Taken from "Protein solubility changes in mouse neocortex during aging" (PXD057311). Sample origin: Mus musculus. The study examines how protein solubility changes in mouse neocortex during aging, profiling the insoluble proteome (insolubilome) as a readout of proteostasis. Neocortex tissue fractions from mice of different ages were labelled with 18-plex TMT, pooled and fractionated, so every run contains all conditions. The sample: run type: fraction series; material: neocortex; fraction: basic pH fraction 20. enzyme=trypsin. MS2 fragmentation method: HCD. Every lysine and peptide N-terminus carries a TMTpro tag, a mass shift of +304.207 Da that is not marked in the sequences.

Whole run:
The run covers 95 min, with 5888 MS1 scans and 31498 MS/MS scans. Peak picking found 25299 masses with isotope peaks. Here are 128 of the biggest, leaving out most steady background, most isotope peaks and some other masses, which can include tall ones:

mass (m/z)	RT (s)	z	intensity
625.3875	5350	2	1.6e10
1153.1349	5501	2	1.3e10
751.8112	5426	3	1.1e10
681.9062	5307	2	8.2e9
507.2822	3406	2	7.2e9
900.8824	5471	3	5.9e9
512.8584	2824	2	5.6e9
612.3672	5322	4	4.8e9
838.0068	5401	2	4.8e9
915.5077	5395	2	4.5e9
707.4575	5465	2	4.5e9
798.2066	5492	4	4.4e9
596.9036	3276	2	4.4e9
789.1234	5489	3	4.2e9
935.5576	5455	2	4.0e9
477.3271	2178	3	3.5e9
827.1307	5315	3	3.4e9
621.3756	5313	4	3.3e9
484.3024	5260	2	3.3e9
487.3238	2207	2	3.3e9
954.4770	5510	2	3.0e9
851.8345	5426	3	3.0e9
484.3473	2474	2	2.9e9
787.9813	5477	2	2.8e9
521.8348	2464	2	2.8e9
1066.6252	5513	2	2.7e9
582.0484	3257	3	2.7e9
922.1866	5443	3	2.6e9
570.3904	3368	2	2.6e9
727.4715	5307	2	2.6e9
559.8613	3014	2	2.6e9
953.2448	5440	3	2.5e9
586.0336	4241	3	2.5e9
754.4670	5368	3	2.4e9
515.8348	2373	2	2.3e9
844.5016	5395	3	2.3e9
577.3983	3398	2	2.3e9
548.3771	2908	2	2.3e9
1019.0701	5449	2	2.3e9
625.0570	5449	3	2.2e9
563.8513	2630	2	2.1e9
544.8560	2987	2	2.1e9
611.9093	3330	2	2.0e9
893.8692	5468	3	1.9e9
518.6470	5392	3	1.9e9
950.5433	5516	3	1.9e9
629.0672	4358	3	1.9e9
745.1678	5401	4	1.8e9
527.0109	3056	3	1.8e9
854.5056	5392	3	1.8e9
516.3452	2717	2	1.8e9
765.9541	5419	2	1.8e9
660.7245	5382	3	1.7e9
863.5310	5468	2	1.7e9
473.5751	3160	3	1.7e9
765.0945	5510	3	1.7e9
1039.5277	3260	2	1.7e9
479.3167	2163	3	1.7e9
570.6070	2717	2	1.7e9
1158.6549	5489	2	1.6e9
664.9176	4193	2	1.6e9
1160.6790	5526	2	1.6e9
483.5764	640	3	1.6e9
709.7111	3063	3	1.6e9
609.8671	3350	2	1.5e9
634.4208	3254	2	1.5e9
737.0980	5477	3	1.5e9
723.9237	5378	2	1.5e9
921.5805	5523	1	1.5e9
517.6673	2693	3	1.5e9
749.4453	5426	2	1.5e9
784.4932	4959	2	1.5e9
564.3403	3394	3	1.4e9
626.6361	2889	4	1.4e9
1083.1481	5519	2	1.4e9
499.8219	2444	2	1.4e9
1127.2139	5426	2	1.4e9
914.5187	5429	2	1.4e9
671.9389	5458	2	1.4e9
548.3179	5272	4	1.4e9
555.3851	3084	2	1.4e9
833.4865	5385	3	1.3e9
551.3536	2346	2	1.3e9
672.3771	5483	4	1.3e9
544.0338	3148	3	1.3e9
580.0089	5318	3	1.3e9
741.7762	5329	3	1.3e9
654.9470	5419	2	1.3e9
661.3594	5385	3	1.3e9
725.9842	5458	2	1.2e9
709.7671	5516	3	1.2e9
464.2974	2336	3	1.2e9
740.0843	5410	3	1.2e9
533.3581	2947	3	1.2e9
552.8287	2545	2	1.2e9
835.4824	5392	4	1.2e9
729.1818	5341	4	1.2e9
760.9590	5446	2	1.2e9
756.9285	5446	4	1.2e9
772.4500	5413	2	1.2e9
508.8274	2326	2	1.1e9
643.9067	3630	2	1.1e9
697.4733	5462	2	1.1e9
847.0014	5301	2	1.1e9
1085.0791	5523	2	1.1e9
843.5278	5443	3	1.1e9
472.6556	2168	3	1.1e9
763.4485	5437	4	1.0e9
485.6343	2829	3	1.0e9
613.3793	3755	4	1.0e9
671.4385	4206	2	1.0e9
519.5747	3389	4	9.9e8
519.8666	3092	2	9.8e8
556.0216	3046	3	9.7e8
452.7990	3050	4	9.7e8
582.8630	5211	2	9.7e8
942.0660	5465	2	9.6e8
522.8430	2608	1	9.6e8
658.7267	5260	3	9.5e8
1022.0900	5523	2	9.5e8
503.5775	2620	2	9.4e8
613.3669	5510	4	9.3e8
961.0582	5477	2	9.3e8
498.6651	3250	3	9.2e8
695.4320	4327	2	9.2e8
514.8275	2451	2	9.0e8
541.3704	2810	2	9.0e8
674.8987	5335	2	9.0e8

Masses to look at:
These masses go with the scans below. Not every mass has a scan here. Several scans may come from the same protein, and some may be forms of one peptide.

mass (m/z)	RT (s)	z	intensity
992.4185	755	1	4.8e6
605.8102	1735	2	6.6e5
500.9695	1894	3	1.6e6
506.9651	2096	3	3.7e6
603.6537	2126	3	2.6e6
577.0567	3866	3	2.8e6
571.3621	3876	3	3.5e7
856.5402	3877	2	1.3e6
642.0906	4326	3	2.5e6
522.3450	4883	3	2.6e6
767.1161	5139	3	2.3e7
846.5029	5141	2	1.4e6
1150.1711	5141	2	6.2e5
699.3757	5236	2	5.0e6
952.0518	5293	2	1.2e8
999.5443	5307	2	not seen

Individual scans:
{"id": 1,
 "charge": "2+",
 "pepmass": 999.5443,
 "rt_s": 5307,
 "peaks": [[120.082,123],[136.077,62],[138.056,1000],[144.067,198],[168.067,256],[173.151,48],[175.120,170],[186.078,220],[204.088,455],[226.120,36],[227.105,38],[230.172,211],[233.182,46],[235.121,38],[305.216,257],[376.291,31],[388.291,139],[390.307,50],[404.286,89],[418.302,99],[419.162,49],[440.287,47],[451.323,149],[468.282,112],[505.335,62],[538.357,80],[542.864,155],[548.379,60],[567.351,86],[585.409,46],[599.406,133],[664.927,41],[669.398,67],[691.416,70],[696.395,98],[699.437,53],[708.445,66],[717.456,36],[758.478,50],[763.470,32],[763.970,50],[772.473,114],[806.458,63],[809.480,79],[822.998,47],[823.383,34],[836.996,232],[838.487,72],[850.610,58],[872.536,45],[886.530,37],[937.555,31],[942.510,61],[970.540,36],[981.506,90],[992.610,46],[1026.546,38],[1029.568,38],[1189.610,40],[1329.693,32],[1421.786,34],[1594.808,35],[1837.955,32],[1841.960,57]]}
What each peak is:
451.323  y1
538.357  y2
669.398  y3
806.458  y4
1026.546  y6
1189.610  y7
1594.808  y10
404.286  b1
567.351  b2
696.395  b3
809.480  b4
1029.568  b6
1329.693  b8
376.291  a1
136.077  immonium Y
305.216  cleaved tag
Candidate sequences:
  VYEIYGYHMSK: 0.99

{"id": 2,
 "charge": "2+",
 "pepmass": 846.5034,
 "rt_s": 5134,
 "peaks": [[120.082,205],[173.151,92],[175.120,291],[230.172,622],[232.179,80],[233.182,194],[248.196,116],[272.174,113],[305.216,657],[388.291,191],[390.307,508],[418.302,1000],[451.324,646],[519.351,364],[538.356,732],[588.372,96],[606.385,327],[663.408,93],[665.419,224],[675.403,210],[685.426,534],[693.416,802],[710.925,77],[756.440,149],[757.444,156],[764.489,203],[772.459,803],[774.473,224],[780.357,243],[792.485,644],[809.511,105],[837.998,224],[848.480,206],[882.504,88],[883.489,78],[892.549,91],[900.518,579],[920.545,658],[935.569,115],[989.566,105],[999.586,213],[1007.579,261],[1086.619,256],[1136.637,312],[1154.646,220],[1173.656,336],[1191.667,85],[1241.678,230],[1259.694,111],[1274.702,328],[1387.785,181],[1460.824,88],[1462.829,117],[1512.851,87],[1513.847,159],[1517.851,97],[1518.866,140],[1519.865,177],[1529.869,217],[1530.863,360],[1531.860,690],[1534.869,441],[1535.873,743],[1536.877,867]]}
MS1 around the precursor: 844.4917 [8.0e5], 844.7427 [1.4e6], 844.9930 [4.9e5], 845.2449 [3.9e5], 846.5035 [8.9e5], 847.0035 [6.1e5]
What each peak is:
451.324  y1
538.356  y2
685.426  y3
772.459  y4
900.518  y5
999.586  y6
1086.619  y7
1173.656  y8
1274.702  y9
418.302  b1
519.351  b2
606.385  b3
693.416  b4
792.485  b5
920.545  b6
1007.579  b7
1154.646  b8
1241.678  b9
882.504  y5-H2O
883.489  y5-NH3
588.372  b3-H2O
675.403  b4-H2O
774.473  b5-H2O
989.566  b7-H2O
1136.637  b8-H2O
390.307  a1
665.419  a4
764.489  a5
892.549  a6
120.082  immonium F
305.216  cleaved tag
Candidate sequences:
  LTSSVQSFSK: 0.99

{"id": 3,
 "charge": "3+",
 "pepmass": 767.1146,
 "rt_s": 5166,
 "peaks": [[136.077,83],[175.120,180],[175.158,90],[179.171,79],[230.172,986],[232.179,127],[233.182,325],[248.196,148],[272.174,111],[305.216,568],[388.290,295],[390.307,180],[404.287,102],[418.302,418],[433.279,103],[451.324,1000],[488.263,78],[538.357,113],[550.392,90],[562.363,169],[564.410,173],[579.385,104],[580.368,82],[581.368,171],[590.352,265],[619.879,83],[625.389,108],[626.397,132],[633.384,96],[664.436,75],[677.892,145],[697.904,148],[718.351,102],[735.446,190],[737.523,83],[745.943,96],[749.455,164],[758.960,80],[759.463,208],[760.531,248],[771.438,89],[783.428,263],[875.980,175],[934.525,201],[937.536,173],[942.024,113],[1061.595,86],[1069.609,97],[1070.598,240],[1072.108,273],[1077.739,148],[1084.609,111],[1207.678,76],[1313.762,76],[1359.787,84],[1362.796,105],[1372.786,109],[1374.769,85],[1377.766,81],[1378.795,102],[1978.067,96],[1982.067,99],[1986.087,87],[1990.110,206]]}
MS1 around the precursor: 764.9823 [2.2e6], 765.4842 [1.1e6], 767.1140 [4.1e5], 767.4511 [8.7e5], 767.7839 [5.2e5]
What each peak is:
451.324  y1
550.392  y2
664.436  y3
937.536  y6
1084.609  y7
758.960  y8^2
418.302  b1
581.368  b2
783.428  b4
1362.796  b6
390.307  a1
136.077  immonium Y
305.216  cleaved tag
Candidate sequences:
  LYSDKFGSENVK: 0.99

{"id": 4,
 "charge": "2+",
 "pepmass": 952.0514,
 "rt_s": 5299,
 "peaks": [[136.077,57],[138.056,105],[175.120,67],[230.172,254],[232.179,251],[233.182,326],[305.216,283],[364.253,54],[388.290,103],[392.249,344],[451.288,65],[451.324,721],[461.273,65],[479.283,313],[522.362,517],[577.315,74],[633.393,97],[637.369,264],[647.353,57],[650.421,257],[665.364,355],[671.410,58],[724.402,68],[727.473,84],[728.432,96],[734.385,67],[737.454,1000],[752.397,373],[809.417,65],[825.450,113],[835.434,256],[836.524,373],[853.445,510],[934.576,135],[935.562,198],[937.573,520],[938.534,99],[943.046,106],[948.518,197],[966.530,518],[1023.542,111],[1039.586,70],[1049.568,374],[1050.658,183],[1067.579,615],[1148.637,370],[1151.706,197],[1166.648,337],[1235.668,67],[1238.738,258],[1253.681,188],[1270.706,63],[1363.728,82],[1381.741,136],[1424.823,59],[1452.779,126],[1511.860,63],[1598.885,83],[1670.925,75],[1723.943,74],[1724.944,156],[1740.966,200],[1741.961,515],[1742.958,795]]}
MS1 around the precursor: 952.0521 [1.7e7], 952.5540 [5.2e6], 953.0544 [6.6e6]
What each peak is:
451.324  y1
522.362  y2
650.421  y3
737.454  y4
836.524  y5
937.573  y6
1050.658  y7
1151.706  y8
1238.738  y9
1424.823  y10
1511.860  y11
392.249  b1
479.283  b2
665.364  b3
752.397  b4
853.445  b5
966.530  b6
1067.579  b7
1166.648  b8
1253.681  b9
1381.741  b10
1452.779  b11
633.393  y3-NH3
461.273  b2-H2O
647.353  b3-H2O
734.385  b4-H2O
835.434  b5-H2O
948.518  b6-H2O
1049.568  b7-H2O
1148.637  b8-H2O
1235.668  b9-H2O
1363.728  b10-H2O
364.253  a1
451.288  a2
637.369  a3
724.402  a4
825.450  a5
938.534  a6
1039.586  a7
943.046  precursor-H2O^2
305.216  cleaved tag
Candidate sequences:
  SSWSTLTVSQAK: 0.99

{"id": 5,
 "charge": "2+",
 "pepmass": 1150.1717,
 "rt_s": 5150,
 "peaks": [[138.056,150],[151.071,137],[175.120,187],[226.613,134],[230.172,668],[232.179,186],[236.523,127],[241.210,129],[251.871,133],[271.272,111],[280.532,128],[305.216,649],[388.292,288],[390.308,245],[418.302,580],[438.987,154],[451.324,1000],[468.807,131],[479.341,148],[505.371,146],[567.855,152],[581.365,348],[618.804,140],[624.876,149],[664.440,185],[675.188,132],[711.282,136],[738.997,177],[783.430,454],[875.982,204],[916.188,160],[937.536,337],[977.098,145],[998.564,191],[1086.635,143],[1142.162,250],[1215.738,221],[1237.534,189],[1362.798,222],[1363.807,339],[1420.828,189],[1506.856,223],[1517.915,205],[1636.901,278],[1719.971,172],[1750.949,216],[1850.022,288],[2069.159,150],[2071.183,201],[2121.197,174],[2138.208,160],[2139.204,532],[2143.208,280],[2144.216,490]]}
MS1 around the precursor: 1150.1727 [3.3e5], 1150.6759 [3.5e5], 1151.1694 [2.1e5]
Same neutral mass as scan 3, in a different charge state and at about the same time. Shared peaks include that scan's b1, b2, b4, b6, y1, y3 and y6.
What each peak is:
451.324  y1
664.440  y3
937.536  y6
418.302  b1
581.365  b2
783.430  b4
1215.738  b5
1362.798  b6
1506.856  b8
390.308  a1
305.216  cleaved tag
1363.807  b6 isotope
Candidate sequences:
  LYSDKFGSENVK: 0.99

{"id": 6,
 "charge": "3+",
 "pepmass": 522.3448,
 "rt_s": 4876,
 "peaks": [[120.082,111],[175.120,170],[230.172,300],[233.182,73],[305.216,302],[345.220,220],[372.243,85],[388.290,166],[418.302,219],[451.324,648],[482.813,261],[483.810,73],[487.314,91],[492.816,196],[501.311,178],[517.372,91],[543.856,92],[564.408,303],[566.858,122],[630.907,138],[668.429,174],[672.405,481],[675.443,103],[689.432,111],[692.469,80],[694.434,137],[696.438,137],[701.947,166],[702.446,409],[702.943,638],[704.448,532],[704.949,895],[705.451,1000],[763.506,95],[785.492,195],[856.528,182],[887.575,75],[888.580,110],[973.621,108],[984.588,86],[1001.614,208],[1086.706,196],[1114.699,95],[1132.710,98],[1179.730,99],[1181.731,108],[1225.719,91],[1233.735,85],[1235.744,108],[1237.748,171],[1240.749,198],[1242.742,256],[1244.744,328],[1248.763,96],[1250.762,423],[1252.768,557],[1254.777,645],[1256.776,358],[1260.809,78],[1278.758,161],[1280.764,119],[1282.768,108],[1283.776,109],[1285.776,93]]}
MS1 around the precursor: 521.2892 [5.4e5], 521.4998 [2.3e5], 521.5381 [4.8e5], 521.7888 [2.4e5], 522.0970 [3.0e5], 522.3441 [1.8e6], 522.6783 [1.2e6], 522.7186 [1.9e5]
What each peak is:
451.324  y1
564.408  y2
692.469  y3
763.506  y4
418.302  b1
689.432  b3
345.220  b3^2
1001.614  b6
501.311  b6^2
1114.699  b7
675.443  y3-NH3
672.405  b3-NH3
785.492  b4-NH3
856.528  b5-NH3
984.588  b6-NH3
973.621  a6
1086.706  a7
305.216  cleaved tag
Candidate sequences:
  IRDLAQLK: 0.99

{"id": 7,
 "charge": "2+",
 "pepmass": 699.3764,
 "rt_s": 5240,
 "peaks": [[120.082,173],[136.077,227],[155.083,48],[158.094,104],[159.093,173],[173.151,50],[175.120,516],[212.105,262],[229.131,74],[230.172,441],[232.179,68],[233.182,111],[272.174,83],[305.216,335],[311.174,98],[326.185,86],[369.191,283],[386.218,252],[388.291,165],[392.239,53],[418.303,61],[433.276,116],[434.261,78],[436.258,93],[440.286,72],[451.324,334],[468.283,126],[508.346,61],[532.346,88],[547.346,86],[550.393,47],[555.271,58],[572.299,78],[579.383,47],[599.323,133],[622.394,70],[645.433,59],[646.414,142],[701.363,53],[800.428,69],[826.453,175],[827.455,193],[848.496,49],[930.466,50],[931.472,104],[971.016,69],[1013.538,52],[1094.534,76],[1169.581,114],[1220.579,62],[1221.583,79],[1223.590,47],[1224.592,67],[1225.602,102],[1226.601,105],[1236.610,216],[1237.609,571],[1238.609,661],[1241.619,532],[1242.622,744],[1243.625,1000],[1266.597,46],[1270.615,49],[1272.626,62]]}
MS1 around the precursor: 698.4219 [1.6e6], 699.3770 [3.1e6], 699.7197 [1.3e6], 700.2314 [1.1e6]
What each peak is:
175.120  y1
386.218  y4
572.299  y5
930.466  y8
468.283  b1
599.323  b2
826.453  b4
158.094  y1-NH3
369.191  y4-NH3
555.271  y5-NH3
440.286  a1
212.105  int. PGG
136.077  immonium Y
159.093  immonium W
305.216  cleaved tag
Candidate sequences:
  YMVQWPGGR: 0.98

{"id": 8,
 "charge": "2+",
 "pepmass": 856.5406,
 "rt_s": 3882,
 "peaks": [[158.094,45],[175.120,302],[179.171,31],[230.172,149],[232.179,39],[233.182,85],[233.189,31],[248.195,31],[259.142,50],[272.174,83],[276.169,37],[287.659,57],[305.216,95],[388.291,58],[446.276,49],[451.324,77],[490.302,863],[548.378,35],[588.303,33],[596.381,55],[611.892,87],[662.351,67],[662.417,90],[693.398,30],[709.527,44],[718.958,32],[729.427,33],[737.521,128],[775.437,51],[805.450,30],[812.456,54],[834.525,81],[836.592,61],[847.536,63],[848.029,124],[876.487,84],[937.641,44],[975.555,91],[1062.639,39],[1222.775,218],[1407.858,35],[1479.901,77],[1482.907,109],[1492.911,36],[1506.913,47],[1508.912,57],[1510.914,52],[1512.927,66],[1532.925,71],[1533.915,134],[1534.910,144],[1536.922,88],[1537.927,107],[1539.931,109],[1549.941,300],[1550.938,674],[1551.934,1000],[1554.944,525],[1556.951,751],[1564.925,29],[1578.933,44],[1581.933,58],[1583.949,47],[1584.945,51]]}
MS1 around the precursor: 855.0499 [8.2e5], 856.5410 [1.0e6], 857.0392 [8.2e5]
What each peak is:
175.120  y1
276.169  y2
490.302  y4
662.351  y6
775.437  y7
876.487  y8
975.555  y9
737.521  b1
836.592  b2
937.641  b3
1222.775  b6
611.892  b6^2
662.417  b7^2
718.958  b8^2
158.094  y1-NH3
259.142  y2-NH3
588.303  y5-NH3
709.527  a1
847.536  precursor-H2O^2
848.029  precursor-NH3^2
305.216  cleaved tag
Candidate sequences:
  KVTLGDTLTR: 0.99

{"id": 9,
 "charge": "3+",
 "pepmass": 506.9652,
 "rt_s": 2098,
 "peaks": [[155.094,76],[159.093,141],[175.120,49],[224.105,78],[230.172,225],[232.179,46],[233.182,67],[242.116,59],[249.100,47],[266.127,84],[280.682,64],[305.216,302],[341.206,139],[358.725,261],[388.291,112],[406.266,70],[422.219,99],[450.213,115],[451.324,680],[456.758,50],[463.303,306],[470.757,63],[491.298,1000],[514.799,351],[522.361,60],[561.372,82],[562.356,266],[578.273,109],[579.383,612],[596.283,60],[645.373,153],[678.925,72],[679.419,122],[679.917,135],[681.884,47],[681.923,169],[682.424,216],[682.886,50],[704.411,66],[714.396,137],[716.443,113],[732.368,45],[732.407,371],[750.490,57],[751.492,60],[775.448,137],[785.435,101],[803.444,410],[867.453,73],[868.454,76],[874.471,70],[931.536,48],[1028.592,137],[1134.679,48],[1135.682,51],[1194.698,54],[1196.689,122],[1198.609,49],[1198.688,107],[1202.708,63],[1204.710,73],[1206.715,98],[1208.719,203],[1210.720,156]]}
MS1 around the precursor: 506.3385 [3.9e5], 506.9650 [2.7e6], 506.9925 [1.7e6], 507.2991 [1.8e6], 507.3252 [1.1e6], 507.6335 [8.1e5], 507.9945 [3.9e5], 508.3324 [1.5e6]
What each peak is:
451.324  y1
579.383  y2
716.443  y3
358.725  y3^2
931.536  y6
1028.592  y7
514.799  y7^2
491.298  b1
645.373  b3
732.407  b4
803.444  b5
470.757  b6^2
561.372  y2-H2O
562.356  y2-NH3
714.396  b4-H2O
785.435  b5-H2O
463.303  a1
704.411  a4
775.448  a5
224.105  int. PGS-H2O
242.116  int. PGS
266.127  int. HQ
450.213  int. PGSAH
578.273  int. PGSAHQ
159.093  immonium W
305.216  cleaved tag
Candidate sequences:
  WPGSAHQK: 0.99

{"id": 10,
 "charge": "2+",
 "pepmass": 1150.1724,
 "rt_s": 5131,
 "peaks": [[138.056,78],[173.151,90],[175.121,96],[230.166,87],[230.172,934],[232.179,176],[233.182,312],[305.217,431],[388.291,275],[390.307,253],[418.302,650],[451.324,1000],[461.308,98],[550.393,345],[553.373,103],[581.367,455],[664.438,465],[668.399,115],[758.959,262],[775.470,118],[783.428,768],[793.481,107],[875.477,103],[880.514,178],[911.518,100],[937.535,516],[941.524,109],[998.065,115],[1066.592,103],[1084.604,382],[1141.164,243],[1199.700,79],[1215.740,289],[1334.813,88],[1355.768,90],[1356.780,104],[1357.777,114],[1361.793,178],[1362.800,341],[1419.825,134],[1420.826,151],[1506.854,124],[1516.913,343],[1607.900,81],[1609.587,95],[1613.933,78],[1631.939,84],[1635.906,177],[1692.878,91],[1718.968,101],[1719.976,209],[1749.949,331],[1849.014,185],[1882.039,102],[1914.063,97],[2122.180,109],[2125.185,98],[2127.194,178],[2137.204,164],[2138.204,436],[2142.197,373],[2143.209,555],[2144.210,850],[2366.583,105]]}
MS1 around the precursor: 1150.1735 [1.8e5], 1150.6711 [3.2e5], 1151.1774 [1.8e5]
Same precursor as scan 5 and at about the same time. Shared peaks include that scan's b2, b4, b5, b6, b8, y1, y3 and y6.
What each peak is:
451.324  y1
550.393  y2
664.438  y3
793.481  y4
880.514  y5
937.535  y6
1084.604  y7
1516.913  y8
758.959  y8^2
1631.939  y9
1718.968  y10
1882.039  y11
941.524  y11^2
418.302  b1
581.367  b2
668.399  b3
783.428  b4
1215.740  b5
1362.800  b6
1419.825  b7
1506.854  b8
1635.906  b9
1749.949  b10
875.477  b10^2
1849.014  b11
775.470  y4-H2O
1066.592  y7-H2O
1613.933  y9-H2O
390.307  a1
553.373  a2
1334.813  a6
1607.900  a9
1141.164  precursor-H2O^2
305.217  cleaved tag
1420.826  b7 isotope
Candidate sequences:
  LYSDKFGSENVK: 0.99

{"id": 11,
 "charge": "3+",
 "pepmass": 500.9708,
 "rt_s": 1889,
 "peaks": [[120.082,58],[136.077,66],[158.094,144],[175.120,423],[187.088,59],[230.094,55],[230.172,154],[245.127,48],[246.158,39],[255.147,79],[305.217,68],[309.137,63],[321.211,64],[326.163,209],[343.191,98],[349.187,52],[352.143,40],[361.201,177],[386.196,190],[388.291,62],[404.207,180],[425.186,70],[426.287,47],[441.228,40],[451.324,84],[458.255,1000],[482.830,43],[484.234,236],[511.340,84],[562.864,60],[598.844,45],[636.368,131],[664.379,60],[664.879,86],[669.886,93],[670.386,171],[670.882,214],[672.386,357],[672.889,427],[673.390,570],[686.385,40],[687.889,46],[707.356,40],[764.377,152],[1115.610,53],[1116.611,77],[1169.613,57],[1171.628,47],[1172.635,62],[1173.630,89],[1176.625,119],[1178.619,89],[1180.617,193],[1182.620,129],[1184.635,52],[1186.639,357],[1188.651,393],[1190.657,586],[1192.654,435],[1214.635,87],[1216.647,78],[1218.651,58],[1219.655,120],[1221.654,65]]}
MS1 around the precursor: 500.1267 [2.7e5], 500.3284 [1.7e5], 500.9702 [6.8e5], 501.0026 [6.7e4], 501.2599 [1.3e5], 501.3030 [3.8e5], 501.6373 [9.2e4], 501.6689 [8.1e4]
What each peak is:
175.120  y1
349.187  y3
707.356  y7
764.377  y8
426.287  b3^2
482.830  b4^2
511.340  b5^2
158.094  y1-NH3
245.127  y2-NH3
305.217  cleaved tag
Candidate sequences:
  KGGLGMSSR: 0.90

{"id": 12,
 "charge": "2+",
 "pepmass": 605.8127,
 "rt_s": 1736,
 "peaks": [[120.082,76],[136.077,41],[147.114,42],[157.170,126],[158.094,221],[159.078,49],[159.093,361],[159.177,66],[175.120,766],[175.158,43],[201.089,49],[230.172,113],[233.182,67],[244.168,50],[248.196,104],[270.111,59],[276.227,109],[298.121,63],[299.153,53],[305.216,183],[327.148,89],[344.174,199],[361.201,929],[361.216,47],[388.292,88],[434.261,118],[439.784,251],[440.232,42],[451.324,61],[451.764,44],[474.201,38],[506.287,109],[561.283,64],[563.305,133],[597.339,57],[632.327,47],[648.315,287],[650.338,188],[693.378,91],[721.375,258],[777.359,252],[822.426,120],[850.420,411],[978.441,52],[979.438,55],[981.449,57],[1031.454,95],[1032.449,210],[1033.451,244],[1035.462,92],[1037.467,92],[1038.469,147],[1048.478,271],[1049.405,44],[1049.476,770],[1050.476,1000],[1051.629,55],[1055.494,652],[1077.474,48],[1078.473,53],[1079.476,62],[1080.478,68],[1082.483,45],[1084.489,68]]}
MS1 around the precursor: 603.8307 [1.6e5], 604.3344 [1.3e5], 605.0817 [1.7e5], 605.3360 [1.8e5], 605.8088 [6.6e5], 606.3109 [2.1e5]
What each peak is:
175.120  y1
361.201  y2
561.283  y4
648.315  y5
777.359  y6
434.261  b1
563.305  b2
650.338  b3
721.375  b4
850.420  b5
158.094  y1-NH3
344.174  y2-NH3
632.327  b3-H2O
693.378  a4
822.426  a5
474.201  int. SAEW
159.093  immonium W
305.216  cleaved tag
Candidate sequences:
  EESAEWR: 0.99

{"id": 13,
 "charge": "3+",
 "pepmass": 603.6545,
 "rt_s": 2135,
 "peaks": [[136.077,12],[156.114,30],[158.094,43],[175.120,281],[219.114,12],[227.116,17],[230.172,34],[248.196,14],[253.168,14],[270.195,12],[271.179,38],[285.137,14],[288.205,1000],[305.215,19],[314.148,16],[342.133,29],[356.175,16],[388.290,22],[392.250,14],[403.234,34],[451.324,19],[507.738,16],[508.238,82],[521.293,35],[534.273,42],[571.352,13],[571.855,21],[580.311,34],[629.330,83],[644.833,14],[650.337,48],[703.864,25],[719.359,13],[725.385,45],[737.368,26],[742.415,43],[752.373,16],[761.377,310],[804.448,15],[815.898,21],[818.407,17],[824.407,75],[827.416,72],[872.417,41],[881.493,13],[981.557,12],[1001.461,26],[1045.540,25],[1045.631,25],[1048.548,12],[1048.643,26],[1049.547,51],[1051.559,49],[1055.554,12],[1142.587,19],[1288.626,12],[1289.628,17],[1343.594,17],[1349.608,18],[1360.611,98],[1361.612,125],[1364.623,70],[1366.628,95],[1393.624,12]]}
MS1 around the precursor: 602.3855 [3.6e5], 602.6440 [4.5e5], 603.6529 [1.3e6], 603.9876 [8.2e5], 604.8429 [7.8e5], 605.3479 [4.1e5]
What each peak is:
175.120  y1
288.205  y2
403.234  y3
629.330  y5
742.415  y6
580.311  y10^2
644.833  y11^2
392.250  b1
521.293  b2
650.337  b3
737.368  b4
824.407  b5
534.273  b7^2
703.864  b10^2
761.377  b11^2
158.094  y1-NH3
270.195  y2-H2O
271.179  y2-NH3
725.385  y6-NH3
881.493  y7-NH3
1055.554  y9-NH3
1142.587  y10-NH3
719.359  b4-H2O
752.373  b11-H2O^2
342.133  int. PED
305.215  cleaved tag
Candidate sequences:
  SEESSSRLPEDIR: 0.99

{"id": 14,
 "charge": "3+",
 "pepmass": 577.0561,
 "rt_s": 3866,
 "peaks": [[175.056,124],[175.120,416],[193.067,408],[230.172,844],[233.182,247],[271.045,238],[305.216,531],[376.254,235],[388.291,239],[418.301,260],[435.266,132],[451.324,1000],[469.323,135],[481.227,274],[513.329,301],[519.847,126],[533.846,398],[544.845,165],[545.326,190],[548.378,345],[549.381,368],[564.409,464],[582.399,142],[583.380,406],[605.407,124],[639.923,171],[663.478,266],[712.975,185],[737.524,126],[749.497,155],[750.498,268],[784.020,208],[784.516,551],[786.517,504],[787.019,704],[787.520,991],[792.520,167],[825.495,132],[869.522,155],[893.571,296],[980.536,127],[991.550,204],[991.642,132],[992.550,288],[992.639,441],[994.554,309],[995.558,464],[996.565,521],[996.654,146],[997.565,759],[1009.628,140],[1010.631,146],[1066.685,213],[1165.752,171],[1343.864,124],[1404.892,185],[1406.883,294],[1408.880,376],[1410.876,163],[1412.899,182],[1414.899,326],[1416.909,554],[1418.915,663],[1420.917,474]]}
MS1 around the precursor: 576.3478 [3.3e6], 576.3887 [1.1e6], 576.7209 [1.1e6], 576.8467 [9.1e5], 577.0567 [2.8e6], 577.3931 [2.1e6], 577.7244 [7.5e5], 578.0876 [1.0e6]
What each peak is:
451.324  y1
564.409  y2
663.478  y3
792.520  y4
893.571  y5
992.639  y6
737.524  b1
469.323  b3^2
1066.685  b4
533.846  b4^2
1165.752  b5
583.380  b5^2
639.923  b6^2
305.216  cleaved tag
Candidate sequences:
  KVTEVIK: 0.99

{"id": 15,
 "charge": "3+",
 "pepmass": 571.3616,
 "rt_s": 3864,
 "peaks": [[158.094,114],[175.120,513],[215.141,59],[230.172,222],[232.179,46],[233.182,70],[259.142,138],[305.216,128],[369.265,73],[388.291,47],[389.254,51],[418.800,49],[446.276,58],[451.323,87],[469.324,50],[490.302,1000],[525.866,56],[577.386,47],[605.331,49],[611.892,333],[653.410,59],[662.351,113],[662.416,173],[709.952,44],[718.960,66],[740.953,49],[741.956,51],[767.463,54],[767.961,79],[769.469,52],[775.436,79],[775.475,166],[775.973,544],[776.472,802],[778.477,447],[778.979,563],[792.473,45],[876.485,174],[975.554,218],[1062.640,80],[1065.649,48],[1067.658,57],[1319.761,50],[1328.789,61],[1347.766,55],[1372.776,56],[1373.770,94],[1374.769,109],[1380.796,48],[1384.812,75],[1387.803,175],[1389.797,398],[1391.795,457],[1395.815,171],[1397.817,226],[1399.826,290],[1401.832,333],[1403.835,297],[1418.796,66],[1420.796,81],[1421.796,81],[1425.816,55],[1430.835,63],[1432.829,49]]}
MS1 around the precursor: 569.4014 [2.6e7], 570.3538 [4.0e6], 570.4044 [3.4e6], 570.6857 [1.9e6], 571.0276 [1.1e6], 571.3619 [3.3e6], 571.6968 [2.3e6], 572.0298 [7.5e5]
The same neutral mass as scan 8, at another charge and at about the same time. The peaks in common include that scan's b7^2, b8^2, y1, y4, y6, y7, y8 and y9.
What each peak is:
175.120  y1
389.254  y3
490.302  y4
605.331  y5
662.351  y6
775.436  y7
876.485  y8
975.554  y9
369.265  b1^2
418.800  b2^2
469.324  b3^2
525.866  b4^2
611.892  b6^2
662.416  b7^2
718.960  b8^2
158.094  y1-NH3
259.142  y2-NH3
653.410  b7-H2O^2
709.952  b8-H2O^2
305.216  cleaved tag
Candidate sequences:
  KVTLGDTLTR: 0.99

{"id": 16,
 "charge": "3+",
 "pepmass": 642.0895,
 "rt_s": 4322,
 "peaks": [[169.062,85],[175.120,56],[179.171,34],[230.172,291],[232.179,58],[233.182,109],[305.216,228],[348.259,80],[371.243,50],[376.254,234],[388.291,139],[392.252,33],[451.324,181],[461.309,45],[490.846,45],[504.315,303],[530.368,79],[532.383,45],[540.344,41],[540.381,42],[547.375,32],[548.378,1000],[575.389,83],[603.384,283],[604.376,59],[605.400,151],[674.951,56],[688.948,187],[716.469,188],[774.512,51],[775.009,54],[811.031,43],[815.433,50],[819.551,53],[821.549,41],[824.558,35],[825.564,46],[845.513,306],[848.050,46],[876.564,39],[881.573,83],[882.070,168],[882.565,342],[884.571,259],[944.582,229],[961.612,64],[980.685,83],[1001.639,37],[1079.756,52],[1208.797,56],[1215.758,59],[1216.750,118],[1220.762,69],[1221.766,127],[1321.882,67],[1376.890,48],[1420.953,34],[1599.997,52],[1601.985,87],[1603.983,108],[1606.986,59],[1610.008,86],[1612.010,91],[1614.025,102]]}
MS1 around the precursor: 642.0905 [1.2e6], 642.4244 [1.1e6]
What each peak is:
451.324  y1
548.378  y2
980.685  y3
490.846  y3^2
1079.756  y4
540.381  y4^2
1208.797  y5
1321.882  y6
1420.953  y7
775.009  y8^2
376.254  b1
504.315  b2
603.384  b3
716.469  b4
845.513  b5
944.582  b6
1376.890  b7
688.948  b7^2
530.368  y2-H2O
348.259  a1
575.389  a3
532.383  int. VK
774.512  int. LEVK
305.216  cleaved tag
Candidate sequences:
  AQVLEVKPK: 0.99

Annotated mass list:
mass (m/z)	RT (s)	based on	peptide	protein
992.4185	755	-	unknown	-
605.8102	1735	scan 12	EESAEWR	Specc1l
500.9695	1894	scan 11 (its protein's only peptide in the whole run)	KGGLGMSSR	Arhgef1 (rests on one peptide)
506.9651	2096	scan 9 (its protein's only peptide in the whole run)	WPGSAHQK	Shroom2 (rests on one peptide)
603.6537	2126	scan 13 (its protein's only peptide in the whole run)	SEESSSRLPEDIR	Ckap4 (rests on one peptide)
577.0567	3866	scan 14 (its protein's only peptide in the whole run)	KVTEVIK	Uncharacterized protein CXorf38 homolog (Q8C5K5) (rests on one peptide)
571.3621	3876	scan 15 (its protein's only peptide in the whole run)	KVTLGDTLTR	Acin1 (rests on one peptide)
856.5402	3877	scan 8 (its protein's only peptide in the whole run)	KVTLGDTLTR	Acin1 (rests on one peptide)
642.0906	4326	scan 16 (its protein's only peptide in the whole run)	AQVLEVKPK	Rad17 (rests on one peptide)
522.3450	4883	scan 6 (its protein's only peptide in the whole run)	IRDLAQLK	Stat6 (rests on one peptide)
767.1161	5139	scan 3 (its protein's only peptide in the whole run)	LYSDKFGSENVK	Dock9 (rests on one peptide)
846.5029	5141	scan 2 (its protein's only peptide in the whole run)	LTSSVQSFSK	Ctnnal1 (rests on one peptide)
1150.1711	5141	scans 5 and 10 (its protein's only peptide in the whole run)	LYSDKFGSENVK	Dock9 (rests on one peptide)
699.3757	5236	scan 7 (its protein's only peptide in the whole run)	YMVQWPGGR	Fam120c (rests on one peptide)
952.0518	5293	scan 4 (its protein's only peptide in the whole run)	SSWSTLTVSQAK	Dlgap2 (rests on one peptide)
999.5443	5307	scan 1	VYEIYGYHMSK	Pgm2l1